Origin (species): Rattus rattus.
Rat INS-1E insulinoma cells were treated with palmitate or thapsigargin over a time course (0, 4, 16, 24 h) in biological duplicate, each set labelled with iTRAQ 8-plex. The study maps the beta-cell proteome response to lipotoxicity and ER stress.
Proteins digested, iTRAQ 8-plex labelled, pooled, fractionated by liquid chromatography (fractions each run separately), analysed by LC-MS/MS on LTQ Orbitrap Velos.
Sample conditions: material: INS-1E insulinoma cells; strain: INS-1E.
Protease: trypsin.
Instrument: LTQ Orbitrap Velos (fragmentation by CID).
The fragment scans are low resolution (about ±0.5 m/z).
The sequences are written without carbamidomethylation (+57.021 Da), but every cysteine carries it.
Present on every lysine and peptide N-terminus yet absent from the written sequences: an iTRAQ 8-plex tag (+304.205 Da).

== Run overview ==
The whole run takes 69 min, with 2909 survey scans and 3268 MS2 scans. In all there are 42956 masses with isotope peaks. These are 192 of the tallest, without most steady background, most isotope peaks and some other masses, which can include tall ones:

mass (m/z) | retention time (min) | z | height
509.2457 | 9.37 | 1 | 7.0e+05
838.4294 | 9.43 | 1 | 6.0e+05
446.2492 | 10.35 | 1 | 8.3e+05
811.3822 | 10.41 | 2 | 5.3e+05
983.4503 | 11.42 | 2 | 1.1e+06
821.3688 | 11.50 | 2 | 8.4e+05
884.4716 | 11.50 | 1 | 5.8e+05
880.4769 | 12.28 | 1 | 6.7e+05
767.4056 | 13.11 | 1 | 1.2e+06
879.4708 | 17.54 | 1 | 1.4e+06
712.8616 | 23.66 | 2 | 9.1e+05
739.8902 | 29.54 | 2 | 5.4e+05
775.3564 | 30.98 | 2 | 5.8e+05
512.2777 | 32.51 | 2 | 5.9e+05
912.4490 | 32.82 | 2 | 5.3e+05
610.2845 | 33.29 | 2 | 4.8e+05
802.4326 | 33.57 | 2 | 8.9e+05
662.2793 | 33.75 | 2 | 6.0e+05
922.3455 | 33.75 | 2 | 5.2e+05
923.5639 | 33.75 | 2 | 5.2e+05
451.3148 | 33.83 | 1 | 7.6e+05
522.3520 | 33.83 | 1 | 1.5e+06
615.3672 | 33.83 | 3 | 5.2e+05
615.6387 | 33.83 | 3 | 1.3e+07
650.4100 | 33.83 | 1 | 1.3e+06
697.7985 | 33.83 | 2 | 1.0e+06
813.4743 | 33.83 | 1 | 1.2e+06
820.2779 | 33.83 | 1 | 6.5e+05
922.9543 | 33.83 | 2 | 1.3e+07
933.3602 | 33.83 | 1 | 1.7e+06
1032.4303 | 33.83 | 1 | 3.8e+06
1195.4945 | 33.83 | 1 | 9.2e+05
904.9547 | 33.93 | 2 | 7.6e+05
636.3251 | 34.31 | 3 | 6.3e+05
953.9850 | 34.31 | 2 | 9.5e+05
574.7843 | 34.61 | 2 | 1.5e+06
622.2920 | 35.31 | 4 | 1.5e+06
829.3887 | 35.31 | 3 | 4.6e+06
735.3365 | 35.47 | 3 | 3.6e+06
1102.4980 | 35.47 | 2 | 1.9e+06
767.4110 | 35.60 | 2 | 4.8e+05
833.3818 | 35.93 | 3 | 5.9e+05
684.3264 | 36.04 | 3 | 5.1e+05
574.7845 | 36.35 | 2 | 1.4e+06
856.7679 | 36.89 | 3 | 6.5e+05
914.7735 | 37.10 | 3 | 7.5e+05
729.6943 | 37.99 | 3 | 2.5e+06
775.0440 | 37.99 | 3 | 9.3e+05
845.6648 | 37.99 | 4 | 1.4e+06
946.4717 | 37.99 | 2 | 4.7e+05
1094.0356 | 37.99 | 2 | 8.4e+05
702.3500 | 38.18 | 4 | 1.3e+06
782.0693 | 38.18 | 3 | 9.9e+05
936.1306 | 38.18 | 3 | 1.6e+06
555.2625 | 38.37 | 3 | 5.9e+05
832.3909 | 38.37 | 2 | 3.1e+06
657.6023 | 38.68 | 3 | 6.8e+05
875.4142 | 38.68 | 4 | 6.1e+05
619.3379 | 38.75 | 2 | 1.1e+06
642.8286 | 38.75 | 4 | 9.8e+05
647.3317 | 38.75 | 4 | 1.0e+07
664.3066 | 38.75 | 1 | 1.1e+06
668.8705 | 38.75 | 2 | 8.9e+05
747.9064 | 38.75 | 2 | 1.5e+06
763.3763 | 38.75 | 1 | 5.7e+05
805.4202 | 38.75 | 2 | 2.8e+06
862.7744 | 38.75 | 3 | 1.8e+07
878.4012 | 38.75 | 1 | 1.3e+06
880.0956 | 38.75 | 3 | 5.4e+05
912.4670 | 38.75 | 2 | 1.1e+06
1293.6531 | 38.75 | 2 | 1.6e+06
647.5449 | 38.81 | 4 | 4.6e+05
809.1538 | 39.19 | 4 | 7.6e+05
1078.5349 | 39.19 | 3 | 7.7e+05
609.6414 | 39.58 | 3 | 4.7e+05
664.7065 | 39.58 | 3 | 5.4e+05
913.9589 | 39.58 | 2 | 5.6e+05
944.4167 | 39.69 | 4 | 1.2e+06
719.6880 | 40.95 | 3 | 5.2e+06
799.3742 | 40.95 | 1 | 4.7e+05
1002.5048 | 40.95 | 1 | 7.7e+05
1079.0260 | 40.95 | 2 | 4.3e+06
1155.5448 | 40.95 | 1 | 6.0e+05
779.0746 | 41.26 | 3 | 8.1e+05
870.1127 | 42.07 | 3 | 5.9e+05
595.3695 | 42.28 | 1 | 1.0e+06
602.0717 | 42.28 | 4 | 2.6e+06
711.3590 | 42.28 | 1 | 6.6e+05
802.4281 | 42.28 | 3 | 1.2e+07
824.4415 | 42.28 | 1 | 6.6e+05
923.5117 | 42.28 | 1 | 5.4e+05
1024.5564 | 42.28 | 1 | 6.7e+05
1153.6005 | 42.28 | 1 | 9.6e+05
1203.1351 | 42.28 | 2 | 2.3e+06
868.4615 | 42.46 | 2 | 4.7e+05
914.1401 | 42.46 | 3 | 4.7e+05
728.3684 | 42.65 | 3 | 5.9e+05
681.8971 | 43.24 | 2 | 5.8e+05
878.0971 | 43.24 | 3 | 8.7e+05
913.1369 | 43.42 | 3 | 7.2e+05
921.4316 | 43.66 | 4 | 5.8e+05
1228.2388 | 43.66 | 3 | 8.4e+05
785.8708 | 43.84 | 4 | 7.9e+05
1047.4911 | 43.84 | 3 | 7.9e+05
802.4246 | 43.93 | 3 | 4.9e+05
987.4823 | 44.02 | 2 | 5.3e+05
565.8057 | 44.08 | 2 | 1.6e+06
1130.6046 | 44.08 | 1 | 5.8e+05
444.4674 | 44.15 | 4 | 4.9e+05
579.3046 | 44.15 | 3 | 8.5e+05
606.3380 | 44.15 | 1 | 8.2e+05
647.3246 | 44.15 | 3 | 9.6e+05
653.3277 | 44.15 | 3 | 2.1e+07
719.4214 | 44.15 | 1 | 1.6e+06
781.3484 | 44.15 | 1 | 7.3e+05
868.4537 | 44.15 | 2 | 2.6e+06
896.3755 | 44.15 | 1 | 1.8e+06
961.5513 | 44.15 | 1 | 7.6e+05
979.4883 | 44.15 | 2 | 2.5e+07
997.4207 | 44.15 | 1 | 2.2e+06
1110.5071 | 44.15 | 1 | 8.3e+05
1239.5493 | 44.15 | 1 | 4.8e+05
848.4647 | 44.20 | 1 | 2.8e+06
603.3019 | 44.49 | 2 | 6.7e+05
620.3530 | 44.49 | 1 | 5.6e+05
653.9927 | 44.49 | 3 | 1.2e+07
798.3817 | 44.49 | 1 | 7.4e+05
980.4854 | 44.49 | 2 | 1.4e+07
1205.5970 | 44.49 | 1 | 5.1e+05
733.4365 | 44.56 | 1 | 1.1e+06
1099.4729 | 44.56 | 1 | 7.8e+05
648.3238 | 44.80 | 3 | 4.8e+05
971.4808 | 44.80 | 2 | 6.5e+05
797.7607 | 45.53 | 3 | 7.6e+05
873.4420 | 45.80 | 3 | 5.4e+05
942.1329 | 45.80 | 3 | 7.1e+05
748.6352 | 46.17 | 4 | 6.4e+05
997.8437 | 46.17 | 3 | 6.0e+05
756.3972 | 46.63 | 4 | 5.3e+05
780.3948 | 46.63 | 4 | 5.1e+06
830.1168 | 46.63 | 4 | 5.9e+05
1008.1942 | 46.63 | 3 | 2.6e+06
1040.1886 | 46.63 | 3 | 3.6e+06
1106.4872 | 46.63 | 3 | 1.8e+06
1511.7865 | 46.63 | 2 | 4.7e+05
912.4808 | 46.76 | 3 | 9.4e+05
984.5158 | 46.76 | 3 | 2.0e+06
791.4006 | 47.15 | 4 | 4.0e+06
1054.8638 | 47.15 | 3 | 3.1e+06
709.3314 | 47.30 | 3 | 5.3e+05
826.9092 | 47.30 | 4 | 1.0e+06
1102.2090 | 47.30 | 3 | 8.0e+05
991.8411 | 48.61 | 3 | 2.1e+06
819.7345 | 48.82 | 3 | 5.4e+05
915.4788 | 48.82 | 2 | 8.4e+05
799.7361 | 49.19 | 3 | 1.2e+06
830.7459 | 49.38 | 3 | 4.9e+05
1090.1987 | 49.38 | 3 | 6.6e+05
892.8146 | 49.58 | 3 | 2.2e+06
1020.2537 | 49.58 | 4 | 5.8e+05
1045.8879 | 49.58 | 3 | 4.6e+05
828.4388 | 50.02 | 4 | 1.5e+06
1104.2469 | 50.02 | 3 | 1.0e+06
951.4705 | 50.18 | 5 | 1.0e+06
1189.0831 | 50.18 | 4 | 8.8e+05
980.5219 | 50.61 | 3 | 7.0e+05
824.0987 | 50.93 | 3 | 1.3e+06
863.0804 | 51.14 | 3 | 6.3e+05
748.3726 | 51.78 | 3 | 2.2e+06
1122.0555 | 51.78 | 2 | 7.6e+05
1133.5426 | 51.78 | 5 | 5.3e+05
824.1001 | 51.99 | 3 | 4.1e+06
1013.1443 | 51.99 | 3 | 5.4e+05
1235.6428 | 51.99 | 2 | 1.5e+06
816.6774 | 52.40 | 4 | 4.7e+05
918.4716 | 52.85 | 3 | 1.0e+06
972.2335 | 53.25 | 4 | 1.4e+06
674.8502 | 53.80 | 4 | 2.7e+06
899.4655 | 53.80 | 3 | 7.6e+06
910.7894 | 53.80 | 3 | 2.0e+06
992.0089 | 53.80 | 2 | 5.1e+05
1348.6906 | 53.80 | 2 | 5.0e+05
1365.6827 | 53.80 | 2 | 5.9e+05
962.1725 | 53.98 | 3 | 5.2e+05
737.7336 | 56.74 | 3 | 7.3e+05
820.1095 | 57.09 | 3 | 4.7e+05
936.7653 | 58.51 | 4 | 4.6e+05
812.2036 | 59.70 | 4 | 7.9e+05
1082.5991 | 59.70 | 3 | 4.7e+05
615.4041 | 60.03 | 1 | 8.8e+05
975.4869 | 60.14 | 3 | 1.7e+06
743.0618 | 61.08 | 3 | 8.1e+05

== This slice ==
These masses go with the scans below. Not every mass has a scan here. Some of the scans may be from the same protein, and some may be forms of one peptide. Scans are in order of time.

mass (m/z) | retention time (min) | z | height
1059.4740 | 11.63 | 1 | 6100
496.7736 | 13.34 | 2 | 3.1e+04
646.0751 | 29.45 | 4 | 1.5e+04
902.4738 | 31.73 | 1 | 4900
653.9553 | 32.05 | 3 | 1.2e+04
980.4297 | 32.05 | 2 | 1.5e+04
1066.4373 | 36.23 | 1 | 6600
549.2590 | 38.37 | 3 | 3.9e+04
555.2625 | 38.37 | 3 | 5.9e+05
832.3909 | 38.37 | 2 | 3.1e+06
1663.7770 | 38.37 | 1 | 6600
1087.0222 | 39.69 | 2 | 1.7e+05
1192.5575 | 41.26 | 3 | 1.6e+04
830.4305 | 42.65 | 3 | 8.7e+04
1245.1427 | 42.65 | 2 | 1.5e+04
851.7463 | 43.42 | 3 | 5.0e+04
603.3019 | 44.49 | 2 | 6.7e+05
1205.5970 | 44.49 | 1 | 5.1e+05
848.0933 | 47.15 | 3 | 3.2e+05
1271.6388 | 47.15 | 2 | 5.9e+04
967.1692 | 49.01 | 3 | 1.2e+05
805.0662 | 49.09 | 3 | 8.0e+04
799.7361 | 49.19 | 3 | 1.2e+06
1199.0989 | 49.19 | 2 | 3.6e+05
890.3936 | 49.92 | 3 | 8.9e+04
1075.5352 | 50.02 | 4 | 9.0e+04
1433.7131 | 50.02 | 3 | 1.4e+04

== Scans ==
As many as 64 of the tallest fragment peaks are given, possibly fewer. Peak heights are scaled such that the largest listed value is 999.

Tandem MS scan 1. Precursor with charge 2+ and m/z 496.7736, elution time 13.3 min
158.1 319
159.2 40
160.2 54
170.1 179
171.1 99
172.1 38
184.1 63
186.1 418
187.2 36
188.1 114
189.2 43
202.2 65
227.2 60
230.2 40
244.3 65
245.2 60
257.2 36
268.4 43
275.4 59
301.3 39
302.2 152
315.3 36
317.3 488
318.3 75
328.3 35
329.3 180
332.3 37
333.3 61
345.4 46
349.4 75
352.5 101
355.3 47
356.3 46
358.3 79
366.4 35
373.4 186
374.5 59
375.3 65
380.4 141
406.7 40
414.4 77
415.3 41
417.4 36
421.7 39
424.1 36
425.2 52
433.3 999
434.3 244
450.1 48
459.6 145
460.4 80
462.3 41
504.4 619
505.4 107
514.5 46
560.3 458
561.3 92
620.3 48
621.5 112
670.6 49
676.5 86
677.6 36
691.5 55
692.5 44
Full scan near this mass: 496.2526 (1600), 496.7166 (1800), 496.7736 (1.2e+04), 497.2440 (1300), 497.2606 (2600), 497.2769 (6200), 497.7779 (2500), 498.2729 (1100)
Interpretation: no peptide assigned

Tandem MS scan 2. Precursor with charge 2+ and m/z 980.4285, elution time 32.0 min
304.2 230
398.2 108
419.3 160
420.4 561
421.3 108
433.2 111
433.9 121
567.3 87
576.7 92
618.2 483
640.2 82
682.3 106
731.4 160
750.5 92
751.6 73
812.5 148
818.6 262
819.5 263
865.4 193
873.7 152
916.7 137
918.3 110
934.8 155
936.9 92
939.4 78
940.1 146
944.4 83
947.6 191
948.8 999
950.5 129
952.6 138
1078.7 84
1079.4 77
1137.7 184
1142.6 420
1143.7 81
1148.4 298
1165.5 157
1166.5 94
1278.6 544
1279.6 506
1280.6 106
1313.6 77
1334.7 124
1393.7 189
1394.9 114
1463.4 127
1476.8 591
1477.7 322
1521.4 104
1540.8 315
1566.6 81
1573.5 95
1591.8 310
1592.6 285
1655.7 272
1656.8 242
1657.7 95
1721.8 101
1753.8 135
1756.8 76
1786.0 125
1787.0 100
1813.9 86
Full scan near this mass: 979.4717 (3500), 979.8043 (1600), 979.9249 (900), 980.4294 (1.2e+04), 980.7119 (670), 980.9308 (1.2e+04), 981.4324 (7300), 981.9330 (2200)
Interpretation: DM[Oxidation]DLW[Dioxidation]EQQEEER
Confidence: probable
Protein: Eukaryotic translation initiation factor 3 subunit A (Eif3a, Q1JU68, Rattus norvegicus)
Fragment matches:
  304.2 y_2
  420.4 b_1
  421.3 b_1 13C
  433.2 y_3
  567.3 b_2
  640.2 y_9²⁺
  682.3 b_3
  818.6 y_6
  947.6 y_7
  1142.6 b_6
  1143.7 b_6 13C
  1165.5 y_8
  1166.5 y_8 13C
  1278.6 y_9
  1279.6 y_9 13C
  1393.7 y_10
  1394.9 y_10 13C
  1540.8 y_11
  1786.0 b_11
  1787.0 b_11 13C

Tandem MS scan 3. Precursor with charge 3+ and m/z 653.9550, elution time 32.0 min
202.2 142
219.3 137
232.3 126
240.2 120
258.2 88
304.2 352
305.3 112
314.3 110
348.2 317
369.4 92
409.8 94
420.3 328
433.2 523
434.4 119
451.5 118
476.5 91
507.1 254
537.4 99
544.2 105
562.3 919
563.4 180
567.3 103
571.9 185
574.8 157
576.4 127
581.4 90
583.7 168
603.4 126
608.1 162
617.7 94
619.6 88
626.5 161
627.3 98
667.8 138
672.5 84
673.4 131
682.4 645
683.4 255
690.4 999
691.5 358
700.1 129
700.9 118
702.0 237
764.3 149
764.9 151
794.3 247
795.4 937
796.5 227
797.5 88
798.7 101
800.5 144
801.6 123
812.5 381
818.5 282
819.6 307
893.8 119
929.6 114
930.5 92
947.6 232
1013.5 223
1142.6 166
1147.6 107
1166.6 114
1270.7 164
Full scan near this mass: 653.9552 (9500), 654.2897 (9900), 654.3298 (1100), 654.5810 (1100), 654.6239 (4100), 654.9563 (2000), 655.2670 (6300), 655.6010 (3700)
The same neutral mass as scan 2, in a different charge state and at about the same time. Recurring here: that scan's b_1, b_2, b_3, b_6, y_2, y_3, y_6 and y_7.
Interpretation: DM[Oxidation]DLW[Dioxidation]EQQEEER
Confidence: probable
Protein: Eukaryotic translation initiation factor 3 subunit A (Eif3a, Q1JU68, Rattus norvegicus)
Fragment matches:
  304.2 y_2
  409.8 y_6²⁺
  420.3 b_1
  433.2 y_3
  434.4 y_3 13C
  562.3 y_4
  563.4 y_4 13C
  567.3 b_2
  571.9 b_6²⁺
  673.4 y_5-NH3
  682.4 b_3
  683.4 b_3 13C
  690.4 y_5
  691.5 y_5 13C
  700.1 b_8²⁺
  795.4 b_4
  796.5 b_4 13C
  800.5 y_6-H2O
  818.5 y_6
  893.8 b_11²⁺
  947.6 y_7
  1013.5 b_5
  1142.6 b_6
  1270.7 b_7

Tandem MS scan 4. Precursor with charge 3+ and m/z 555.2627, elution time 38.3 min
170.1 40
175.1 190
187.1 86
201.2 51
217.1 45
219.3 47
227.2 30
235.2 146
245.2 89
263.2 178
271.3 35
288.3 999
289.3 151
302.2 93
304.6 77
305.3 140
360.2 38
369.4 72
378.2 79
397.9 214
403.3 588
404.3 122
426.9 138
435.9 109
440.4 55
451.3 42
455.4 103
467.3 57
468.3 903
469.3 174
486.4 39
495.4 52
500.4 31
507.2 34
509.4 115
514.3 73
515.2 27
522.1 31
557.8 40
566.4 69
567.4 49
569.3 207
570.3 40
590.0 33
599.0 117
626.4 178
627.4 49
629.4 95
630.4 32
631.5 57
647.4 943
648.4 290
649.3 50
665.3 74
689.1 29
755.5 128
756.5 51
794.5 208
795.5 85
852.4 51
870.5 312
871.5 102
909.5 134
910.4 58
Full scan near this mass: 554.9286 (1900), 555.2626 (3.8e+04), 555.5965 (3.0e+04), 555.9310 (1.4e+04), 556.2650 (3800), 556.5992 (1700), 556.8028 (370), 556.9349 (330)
Interpretation: YTGEDFDEDLR
Confidence: secure
Protein: Cytoplasmic dynein 1 heavy chain 1 (Dync1h1, P38650, Rattus norvegicus)
Fragment matches:
  175.1 y_1
  271.3 y_2-NH3
  288.3 y_2
  397.9 y_6²⁺
  403.3 y_3
  404.3 y_3 13C
  426.9 b_5-H2O²⁺
  435.9 b_5²⁺
  440.4 a_1
  455.4 y_7²⁺
  468.3 b_1
  469.3 b_1 13C
  500.4 b_6-H2O²⁺
  509.4 b_6²⁺
  569.3 b_2
  570.3 b_2 13C
  599.0 y_10²⁺
  626.4 b_3
  627.4 b_3 13C
  629.4 y_5-H2O
  631.5 b_8²⁺
  647.4 y_5
  648.4 y_5 13C
  689.1 b_9²⁺
  755.5 b_4
  756.5 b_4 13C
  794.5 y_6
  795.5 y_6 13C
  870.5 b_5
  871.5 b_5 13C
  909.5 y_7
  910.4 y_7 13C

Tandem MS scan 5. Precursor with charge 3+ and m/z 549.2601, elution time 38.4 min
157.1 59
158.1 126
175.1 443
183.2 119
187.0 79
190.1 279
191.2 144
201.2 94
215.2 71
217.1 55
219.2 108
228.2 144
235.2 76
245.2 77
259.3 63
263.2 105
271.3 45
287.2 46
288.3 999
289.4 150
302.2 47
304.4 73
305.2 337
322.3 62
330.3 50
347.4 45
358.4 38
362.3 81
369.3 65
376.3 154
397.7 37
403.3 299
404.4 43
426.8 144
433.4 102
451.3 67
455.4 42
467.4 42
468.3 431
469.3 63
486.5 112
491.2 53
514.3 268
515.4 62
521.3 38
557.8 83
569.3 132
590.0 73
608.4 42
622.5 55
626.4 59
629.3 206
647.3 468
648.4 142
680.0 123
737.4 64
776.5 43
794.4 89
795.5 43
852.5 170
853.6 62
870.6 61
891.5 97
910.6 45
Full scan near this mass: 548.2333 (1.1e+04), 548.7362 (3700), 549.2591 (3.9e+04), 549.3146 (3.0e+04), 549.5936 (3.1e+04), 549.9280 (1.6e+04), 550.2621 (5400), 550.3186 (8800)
Compared with scan 4, the neutral mass is about 18.01 Da lighter. Shared peaks include scan 4's b_3, y_1, y_2, y_3, y_5, y_6, y_6²⁺ and y_7²⁺. Shifted by that mass, divided by the ion's charge: that scan's b_4 to 737.4, b_5 to 852.5, b_5²⁺ to 426.8, b_8²⁺ to 622.5, b_9²⁺ to 680.0.
Interpretation: YTGE[Dehydrated]DFDEDLR
Confidence: favoured
Next best: YTGED[Dehydrated]FDEDLR - outside chance; YT[Dehydrated]GEDFDEDLR - outside chance
The fragments leave the site open.
Protein: Cytoplasmic dynein 1 heavy chain 1 (Dync1h1, P38650, Rattus norvegicus)
Fragment matches (best match):
  157.1 y_1-H2O
  158.1 y_1-NH3
  175.1 y_1
  288.3 y_2
  397.7 y_6²⁺
  403.3 y_3
  404.4 y_3 13C
  426.8 b_5²⁺
  455.4 y_7²⁺
  468.3 b_1
  469.3 b_1 13C
  514.3 y_4-H2O
  557.8 b_7²⁺
  569.3 b_2
  590.0 y_10²⁺
  608.4 b_3-H2O
  622.5 b_8²⁺
  626.4 b_3
  629.3 y_5-H2O
  647.3 y_5
  648.4 y_5 13C
  680.0 b_9²⁺
  737.4 b_4
  794.4 y_6
  795.5 y_6 13C
  852.5 b_5
  853.6 b_5 13C

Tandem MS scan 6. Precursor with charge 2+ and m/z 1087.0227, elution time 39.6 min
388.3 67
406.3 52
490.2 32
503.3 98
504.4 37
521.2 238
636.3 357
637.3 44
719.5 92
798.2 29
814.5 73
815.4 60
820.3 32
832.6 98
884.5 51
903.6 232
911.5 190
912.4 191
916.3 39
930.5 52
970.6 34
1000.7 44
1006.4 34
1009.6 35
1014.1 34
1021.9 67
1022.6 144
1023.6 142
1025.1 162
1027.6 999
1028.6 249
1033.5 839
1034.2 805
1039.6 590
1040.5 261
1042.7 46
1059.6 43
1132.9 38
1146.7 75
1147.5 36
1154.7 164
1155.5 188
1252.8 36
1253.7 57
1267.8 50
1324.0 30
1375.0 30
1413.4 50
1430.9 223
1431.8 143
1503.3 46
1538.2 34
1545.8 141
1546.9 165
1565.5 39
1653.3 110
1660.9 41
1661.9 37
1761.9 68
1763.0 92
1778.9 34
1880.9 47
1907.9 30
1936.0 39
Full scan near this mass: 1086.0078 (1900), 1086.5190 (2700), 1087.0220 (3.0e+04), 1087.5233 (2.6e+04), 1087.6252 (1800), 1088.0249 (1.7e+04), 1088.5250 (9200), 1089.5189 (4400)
Interpretation: no confident match

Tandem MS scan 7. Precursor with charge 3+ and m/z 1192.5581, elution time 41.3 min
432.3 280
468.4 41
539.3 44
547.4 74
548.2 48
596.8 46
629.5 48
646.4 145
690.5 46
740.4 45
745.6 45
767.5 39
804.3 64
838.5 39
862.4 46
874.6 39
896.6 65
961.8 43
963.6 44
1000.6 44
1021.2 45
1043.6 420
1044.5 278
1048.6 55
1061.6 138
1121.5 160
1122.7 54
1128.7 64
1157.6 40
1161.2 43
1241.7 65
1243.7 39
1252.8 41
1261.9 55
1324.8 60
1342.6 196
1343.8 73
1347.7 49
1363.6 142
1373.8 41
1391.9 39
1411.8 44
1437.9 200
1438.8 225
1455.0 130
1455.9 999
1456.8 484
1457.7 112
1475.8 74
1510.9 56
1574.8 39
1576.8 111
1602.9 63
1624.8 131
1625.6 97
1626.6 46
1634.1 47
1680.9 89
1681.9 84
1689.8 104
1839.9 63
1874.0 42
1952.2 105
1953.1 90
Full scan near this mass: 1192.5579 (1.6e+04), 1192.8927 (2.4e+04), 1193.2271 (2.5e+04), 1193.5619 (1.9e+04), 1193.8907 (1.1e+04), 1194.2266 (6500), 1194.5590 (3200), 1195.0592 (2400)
Interpretation: YALDEM[Oxidation]PTTLPQGTINM[Oxidation]NQCTDVVDGEAR
Confidence: secure
Protein: Myosin phosphatase Rho-interacting protein (Mprip, Q9ERE6, Rattus norvegicus)
Fragment matches:
  432.3 y_4
  468.4 b_1
  539.3 b_2
  547.4 y_5
  646.4 y_6
  745.6 y_7
  767.5 b_4
  896.6 b_5
  1043.6 b_6
  1044.5 b_6 13C
  1121.5 y_10
  1241.7 b_8
  1324.8 b_9-H2O
  1342.6 b_9
  1343.8 b_9 13C
  1363.6 y_12
  1437.9 b_10-H2O
  1438.8 b_10-NH3
  1455.9 b_10
  1456.8 b_10 13C
  1624.8 y_14
  1625.6 y_14 13C
  1680.9 b_12
  1681.9 b_12 13C
  1952.2 b_15
  1953.1 b_15 13C

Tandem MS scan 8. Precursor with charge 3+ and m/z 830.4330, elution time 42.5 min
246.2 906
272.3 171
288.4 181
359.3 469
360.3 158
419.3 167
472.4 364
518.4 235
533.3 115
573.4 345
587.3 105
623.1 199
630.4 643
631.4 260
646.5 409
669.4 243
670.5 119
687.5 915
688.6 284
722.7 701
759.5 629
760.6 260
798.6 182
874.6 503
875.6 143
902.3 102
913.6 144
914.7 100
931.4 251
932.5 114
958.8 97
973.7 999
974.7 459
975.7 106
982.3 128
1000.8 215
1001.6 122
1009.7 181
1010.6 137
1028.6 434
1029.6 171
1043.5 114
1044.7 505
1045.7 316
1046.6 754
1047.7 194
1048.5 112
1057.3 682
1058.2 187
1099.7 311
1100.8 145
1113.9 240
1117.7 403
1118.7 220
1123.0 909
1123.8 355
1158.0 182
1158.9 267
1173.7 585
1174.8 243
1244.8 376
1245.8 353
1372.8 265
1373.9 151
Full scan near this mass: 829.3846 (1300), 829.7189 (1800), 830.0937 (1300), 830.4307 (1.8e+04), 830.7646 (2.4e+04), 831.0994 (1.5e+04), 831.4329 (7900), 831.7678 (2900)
Interpretation: NVQLDVAEAQADDEGGTLIAR
Confidence: secure
Protein: Zinc finger FYVE domain-containing protein 1 (Zfyve1, D4A3T4, Rattus norvegicus)
Fragment matches:
  246.2 y_2
  359.3 y_3
  360.3 y_3 13C
  419.3 b_1
  472.4 y_4
  518.4 b_2
  573.4 y_5
  623.1 b_9²⁺ or y_12²⁺
  630.4 y_6
  631.4 y_6 13C
  646.5 b_3
  669.4 y_7-H2O
  687.5 y_7
  688.6 y_7 13C
  722.7 b_11²⁺
  759.5 b_4
  760.6 b_4 13C
  798.6 y_8-H2O
  874.6 b_5
  875.6 b_5 13C
  902.3 b_14²⁺
  913.6 y_9-H2O or y_18-H2O²⁺
  931.4 y_9
  932.5 y_9 13C
  973.7 b_6
  974.7 b_6 13C
  1009.7 b_17²⁺
  1044.7 b_7
  1045.7 b_7 13C
  1046.6 y_10
  1047.7 y_10 13C
  1057.3 b_18-H2O²⁺
  1117.7 y_11
  1118.7 y_11 13C
  1123.0 b_19²⁺
  1173.7 b_8
  1174.8 b_8 13C
  1244.8 b_9
  1245.8 b_9 13C
  1372.8 b_10
  1373.9 b_10 13C

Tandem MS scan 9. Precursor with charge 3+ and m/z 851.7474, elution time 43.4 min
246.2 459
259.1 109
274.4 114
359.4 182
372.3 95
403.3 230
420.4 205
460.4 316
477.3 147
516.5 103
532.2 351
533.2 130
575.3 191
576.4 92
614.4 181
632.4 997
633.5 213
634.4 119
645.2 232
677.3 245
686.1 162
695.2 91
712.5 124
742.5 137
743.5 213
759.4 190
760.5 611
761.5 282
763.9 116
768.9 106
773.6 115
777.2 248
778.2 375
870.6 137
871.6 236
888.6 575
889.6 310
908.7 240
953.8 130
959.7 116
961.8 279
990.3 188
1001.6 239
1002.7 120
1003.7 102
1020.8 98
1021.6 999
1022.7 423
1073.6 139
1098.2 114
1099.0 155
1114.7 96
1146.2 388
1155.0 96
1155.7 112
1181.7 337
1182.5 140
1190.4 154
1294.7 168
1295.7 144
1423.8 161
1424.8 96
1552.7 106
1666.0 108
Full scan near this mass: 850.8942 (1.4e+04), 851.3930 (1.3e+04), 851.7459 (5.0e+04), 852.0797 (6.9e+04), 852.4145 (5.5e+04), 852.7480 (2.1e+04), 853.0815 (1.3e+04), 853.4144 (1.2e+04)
Interpretation: DAGECAICLEELQQGDTIAR
Confidence: secure
Protein: RING-type E3 ubiquitin transferase (Znrf2, A0ABK0LSC4, Rattus norvegicus)
Fragment matches:
  246.2 y_2
  359.4 y_3
  420.4 b_1
  460.4 y_4
  575.3 y_5
  576.4 y_5 13C
  614.4 y_6-H2O
  632.4 y_6
  633.5 y_6 13C
  677.3 b_4
  712.5 b_10²⁺
  742.5 y_7-H2O
  743.5 y_7-NH3
  760.5 y_7
  761.5 y_7 13C
  777.2 b_11²⁺
  870.6 y_8-H2O
  888.6 y_8
  889.6 y_8 13C
  961.8 b_14²⁺
  990.3 b_15²⁺
  1001.6 y_9
  1002.7 y_9 13C
  1021.6 b_7
  1022.7 b_7 13C
  1098.2 b_17²⁺
  1181.7 b_8
  1182.5 b_8 13C
  1190.4 b_19²⁺
  1294.7 b_9
  1295.7 b_9 13C
  1423.8 b_10
  1424.8 b_10 13C
  1552.7 b_11
  1666.0 b_12

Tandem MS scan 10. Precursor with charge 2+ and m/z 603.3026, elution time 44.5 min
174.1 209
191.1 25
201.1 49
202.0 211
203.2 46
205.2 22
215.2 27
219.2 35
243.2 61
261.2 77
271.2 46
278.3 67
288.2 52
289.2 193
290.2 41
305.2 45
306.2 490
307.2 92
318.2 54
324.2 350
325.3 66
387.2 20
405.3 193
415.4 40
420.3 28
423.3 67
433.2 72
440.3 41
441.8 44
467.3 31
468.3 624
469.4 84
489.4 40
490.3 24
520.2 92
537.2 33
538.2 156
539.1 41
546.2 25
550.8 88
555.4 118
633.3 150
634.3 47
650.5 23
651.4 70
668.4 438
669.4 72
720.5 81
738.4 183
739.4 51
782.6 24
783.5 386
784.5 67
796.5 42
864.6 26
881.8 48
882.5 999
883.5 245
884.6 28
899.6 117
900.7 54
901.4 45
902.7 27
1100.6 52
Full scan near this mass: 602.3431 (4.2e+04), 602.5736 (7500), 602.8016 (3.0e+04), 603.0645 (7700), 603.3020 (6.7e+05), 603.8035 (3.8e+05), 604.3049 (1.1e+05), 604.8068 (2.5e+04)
Interpretation: YSLDVW[Dioxidation]S
Confidence: probable
Protein: NADPH--cytochrome P450 reductase (Por, P00388, Rattus norvegicus)
Fragment matches:
  306.2 y_2-H2O
  324.2 y_2
  405.3 y_3-H2O
  423.3 y_3
  440.3 a_1
  468.3 b_1
  469.4 b_1 13C
  520.2 y_4-H2O
  537.2 b_2-H2O
  538.2 y_4
  539.1 y_4 13C
  555.4 b_2
  633.3 y_5-H2O
  634.3 y_5-H2O 13C
  650.5 b_3-H2O
  651.4 y_5
  668.4 b_3
  669.4 b_3 13C
  738.4 y_6
  739.4 y_6 13C
  783.5 b_4
  784.5 b_4 13C
  864.6 b_5-H2O
  882.5 b_5
  883.5 b_5 13C
  1100.6 b_6

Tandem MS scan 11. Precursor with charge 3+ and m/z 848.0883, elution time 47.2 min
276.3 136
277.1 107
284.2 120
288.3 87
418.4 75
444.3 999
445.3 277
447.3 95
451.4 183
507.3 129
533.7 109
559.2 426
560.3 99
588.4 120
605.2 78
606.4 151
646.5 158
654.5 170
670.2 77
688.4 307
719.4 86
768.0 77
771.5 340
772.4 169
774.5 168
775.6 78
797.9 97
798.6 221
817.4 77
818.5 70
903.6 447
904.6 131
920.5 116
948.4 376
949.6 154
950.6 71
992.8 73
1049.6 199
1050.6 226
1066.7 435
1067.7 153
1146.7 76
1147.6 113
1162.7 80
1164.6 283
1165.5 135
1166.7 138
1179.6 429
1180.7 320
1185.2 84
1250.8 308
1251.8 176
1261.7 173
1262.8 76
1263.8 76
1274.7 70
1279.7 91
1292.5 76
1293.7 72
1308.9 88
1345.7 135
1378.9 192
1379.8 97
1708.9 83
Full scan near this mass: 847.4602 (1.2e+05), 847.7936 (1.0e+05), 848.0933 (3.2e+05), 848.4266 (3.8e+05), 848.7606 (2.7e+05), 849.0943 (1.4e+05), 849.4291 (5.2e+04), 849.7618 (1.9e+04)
Interpretation: EVLQEYIAGADTIM[Oxidation]EDPATR
Confidence: probable
Protein: B-TFIID TATA-box binding protein associated factor 1 (Btaf1, F1LW16, Rattus norvegicus)
Fragment matches:
  276.3 y_2
  418.4 y_7²⁺
  444.3 y_4
  445.3 y_4 13C
  559.2 y_5
  560.3 y_5 13C
  646.5 b_3
  654.5 b_9²⁺
  670.2 y_6-H2O
  688.4 y_6
  774.5 b_4
  775.6 b_4 13C
  797.9 b_12²⁺
  817.4 y_7-H2O
  903.6 b_5
  904.6 b_5 13C
  948.4 y_8
  949.6 y_8 13C
  992.8 b_15²⁺
  1049.6 y_9
  1066.7 b_6
  1067.7 b_6 13C
  1147.6 y_10-NH3
  1162.7 b_7-NH3
  1164.6 y_10
  1165.5 y_10 13C
  1179.6 b_7
  1180.7 b_7 13C
  1250.8 b_8
  1251.8 b_8 13C
  1274.7 y_12-H2O
  1292.5 y_12
  1293.7 y_12 13C
  1345.7 y_13-H2O
  1378.9 b_10
  1379.8 b_10 13C

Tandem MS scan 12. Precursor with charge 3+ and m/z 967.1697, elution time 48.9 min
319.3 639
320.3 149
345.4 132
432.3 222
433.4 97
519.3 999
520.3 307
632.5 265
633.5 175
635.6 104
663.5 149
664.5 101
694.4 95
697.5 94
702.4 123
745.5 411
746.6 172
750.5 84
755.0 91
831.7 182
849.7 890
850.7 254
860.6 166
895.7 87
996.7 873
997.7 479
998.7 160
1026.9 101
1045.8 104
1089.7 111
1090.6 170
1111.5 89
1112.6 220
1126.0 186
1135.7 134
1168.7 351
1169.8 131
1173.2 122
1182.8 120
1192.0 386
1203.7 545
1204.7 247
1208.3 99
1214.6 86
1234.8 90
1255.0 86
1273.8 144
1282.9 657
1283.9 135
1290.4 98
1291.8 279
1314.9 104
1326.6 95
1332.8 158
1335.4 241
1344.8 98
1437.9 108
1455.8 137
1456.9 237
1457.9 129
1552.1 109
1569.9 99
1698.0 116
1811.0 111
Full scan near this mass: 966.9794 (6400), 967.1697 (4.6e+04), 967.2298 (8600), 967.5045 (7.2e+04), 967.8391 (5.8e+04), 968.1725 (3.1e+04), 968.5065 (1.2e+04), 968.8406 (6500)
Interpretation: STGLSVFN[Deamidated]GGTELQNQTDLLSLSGR
Confidence: probable
Protein: Isoleucine--tRNA ligase, cytoplasmic (Iars1, F1LS86, Rattus norvegicus)
Fragment matches:
  319.3 y_3
  432.3 y_4
  519.3 y_5
  520.3 y_5 13C
  632.5 y_6
  663.5 b_4
  745.5 y_7
  746.6 y_7 13C
  750.5 b_5
  831.7 b_6-H2O
  860.6 y_8
  996.7 b_7
  997.7 b_7 13C
  1089.7 y_10
  1168.7 b_9
  1169.8 b_9 13C
  1203.7 y_11
  1204.7 y_11 13C
  1234.8 b_21²⁺
  1255.0 y_24²⁺
  1326.6 b_11
  1455.8 b_12
  1811.0 b_15

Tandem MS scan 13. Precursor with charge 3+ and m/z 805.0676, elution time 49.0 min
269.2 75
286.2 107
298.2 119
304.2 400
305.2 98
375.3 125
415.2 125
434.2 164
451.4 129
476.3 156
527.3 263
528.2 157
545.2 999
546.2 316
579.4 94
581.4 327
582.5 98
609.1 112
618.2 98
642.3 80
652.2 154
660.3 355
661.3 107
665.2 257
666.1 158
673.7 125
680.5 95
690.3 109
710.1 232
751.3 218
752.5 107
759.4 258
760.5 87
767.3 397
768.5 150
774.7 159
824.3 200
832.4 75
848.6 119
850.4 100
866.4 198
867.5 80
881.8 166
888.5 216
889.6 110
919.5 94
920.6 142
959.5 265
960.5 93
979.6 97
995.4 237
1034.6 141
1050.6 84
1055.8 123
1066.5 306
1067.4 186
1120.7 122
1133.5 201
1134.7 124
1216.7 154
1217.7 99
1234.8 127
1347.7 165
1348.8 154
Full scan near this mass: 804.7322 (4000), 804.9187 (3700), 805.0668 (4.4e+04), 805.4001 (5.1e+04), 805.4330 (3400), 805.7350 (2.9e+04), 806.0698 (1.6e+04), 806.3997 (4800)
Interpretation: no peptide assigned

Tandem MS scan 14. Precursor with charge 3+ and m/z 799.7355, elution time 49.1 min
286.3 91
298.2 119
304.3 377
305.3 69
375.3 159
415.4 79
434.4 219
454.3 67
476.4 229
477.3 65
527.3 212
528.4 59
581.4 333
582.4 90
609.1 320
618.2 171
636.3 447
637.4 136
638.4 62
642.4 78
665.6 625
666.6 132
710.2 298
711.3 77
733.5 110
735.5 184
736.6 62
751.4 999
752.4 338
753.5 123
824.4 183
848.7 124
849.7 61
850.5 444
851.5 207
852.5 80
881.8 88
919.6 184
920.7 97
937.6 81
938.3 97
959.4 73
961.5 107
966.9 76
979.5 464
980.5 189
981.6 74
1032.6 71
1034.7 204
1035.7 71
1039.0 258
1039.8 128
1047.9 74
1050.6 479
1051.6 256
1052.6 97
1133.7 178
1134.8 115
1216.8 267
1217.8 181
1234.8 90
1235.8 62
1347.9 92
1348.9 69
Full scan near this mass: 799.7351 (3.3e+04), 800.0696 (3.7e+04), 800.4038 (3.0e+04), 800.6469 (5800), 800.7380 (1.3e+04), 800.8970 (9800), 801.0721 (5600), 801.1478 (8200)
Interpretation: EFPGLADVTIAEVDCTAER
Confidence: secure
Protein: protein disulfide-isomerase (Txndc5, A0ABK0M279, Rattus norvegicus)
Fragment matches:
  286.3 y_2-H2O
  304.3 y_2
  375.3 y_3
  434.4 b_1
  476.4 y_4
  477.3 y_4 13C
  581.4 b_2
  609.1 b_9-H2O²⁺
  618.2 b_9²⁺
  636.3 y_5
  637.4 y_5 13C
  665.6 b_10-H2O²⁺
  710.2 b_11²⁺
  733.5 y_6-H2O
  735.5 b_4
  736.6 b_4 13C
  751.4 y_6
  752.4 y_6 13C
  824.4 b_13²⁺
  848.7 b_5
  849.7 b_5 13C
  850.5 y_7
  851.5 y_7 13C
  881.8 b_14²⁺
  919.6 b_6
  920.7 b_6 13C
  961.5 y_8-H2O or b_15²⁺
  979.5 y_8
  980.5 y_8 13C
  1032.6 y_9-H2O
  1034.7 b_7
  1035.7 b_7 13C
  1047.9 b_17²⁺
  1050.6 y_9
  1051.6 y_9 13C
  1133.7 b_8
  1134.8 b_8 13C
  1216.8 b_9-H2O
  1217.8 b_9-H2O 13C
  1234.8 b_9
  1235.8 b_9 13C
  1347.9 b_10
  1348.9 b_10 13C

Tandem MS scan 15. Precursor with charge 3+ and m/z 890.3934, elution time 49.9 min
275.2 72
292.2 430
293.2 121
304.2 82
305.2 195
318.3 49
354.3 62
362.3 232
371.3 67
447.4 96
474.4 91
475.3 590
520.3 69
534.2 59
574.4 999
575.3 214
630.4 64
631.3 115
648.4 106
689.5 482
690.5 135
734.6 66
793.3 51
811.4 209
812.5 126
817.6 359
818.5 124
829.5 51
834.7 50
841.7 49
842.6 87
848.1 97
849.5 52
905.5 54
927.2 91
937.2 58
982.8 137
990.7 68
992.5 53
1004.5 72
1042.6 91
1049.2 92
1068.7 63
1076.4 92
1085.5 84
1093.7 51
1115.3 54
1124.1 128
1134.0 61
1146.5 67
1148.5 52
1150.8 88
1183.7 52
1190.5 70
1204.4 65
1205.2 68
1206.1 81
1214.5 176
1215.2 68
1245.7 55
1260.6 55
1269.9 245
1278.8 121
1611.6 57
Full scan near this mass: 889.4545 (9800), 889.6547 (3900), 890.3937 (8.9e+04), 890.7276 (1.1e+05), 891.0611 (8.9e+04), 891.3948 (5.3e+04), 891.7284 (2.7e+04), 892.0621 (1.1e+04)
Interpretation: not identified

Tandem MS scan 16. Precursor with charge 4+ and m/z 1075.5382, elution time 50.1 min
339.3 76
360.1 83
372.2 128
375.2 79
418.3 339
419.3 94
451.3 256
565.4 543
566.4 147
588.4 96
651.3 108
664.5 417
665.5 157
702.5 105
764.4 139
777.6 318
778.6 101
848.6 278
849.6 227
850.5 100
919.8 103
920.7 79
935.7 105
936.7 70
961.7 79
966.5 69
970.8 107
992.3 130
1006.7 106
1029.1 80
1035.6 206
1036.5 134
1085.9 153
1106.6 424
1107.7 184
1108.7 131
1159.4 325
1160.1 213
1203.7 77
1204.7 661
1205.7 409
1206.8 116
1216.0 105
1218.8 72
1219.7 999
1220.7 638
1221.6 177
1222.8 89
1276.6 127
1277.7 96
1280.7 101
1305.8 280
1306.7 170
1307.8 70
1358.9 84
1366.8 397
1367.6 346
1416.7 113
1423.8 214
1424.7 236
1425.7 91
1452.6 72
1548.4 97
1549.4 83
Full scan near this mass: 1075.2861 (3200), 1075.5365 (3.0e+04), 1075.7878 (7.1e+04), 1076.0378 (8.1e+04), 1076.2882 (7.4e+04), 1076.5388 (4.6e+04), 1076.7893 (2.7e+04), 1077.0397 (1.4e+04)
Interpretation: LGLNM[Oxidation]GEAIGM[Oxidation]STEELFNDEDLDYTPTSAALVNK
Confidence: secure
Protein: B-TFIID TATA-box binding protein associated factor 1 (Btaf1, F1LW16, Rattus norvegicus)
Fragment matches:
  418.3 b_1
  419.3 b_1 13C
  451.3 y_1
  565.4 y_2
  566.4 y_2 13C
  588.4 b_3
  664.5 y_3
  665.5 y_3 13C
  702.5 b_4
  777.6 y_4
  778.6 y_4 13C
  848.6 y_5
  1006.7 y_7
  1035.6 b_7
  1036.5 b_7 13C
  1085.9 y_17²⁺
  1106.6 b_8
  1107.7 y_8
  1108.7 y_8 13C
  1159.4 y_18²⁺
  1204.7 y_9
  1205.7 y_9 13C
  1216.0 y_19²⁺
  1219.7 b_9
  1220.7 b_9 13C
  1276.6 b_10
  1277.7 b_10 13C
  1305.8 y_10
  1306.7 y_10 13C
  1358.9 b_22²⁺
  1423.8 b_11
  1424.7 b_11 13C
  1548.4 b_25²⁺

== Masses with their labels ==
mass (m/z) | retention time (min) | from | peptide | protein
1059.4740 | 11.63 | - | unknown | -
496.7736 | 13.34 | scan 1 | unknown | -
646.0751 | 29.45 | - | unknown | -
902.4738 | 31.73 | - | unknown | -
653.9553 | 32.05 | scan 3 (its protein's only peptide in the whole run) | DM[Oxidation]DLW[Dioxidation]EQQEEER | Eif3a (rests on one peptide)
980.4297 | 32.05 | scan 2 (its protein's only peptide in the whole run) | DM[Oxidation]DLW[Dioxidation]EQQEEER | Eif3a (rests on one peptide)
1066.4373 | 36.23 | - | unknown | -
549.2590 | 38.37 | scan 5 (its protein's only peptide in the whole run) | YTGE[Dehydrated]DFDEDLR (site uncertain) | Dync1h1 (rests on one peptide)
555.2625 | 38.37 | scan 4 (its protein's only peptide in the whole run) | YTGEDFDEDLR | Dync1h1 (rests on one peptide)
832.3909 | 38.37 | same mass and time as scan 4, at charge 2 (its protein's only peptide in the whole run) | YTGEDFDEDLR | Dync1h1 (rests on one peptide)
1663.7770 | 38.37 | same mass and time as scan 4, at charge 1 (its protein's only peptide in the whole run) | YTGEDFDEDLR | Dync1h1 (rests on one peptide)
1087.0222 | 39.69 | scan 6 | unknown | -
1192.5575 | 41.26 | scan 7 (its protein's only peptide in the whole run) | YALDEM[Oxidation]PTTLPQGTINM[Oxidation]NQCTDVVDGEAR | Mprip (rests on one peptide)
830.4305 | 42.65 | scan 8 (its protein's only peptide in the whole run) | NVQLDVAEAQADDEGGTLIAR | Zfyve1 (rests on one peptide)
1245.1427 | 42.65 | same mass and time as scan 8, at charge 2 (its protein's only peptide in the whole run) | NVQLDVAEAQADDEGGTLIAR | Zfyve1 (rests on one peptide)
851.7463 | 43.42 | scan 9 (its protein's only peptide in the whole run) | DAGECAICLEELQQGDTIAR | Znrf2 (rests on one peptide)
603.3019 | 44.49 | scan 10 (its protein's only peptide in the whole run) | YSLDVW[Dioxidation]S | Por (rests on one peptide)
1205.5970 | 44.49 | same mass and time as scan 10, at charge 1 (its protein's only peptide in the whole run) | YSLDVW[Dioxidation]S | Por (rests on one peptide)
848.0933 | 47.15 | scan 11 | EVLQEYIAGADTIM[Oxidation]EDPATR | Btaf1
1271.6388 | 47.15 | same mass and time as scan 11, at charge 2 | EVLQEYIAGADTIM[Oxidation]EDPATR | Btaf1
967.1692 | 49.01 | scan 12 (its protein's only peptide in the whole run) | STGLSVFN[Deamidated]GGTELQNQTDLLSLSGR | Iars1 (rests on one peptide)
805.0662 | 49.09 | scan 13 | unknown | -
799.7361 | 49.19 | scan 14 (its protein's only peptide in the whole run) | EFPGLADVTIAEVDCTAER | Txndc5 (rests on one peptide)
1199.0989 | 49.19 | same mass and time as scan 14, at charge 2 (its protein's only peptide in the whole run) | EFPGLADVTIAEVDCTAER | Txndc5 (rests on one peptide)
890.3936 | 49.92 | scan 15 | unknown | -
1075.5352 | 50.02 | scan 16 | LGLNM[Oxidation]GEAIGM[Oxidation]STEELFNDEDLDYTPTSAALVNK | Btaf1
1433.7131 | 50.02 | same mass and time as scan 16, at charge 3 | LGLNM[Oxidation]GEAIGM[Oxidation]STEELFNDEDLDYTPTSAALVNK | Btaf1

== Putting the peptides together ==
- Scans 11 and 16: 2 peptides of B-TFIID TATA-box binding protein associated factor 1 (Btaf1, F1LW16, Rattus norvegicus). These scans cover residues 159-192 and 657-676 of its 1855 residues.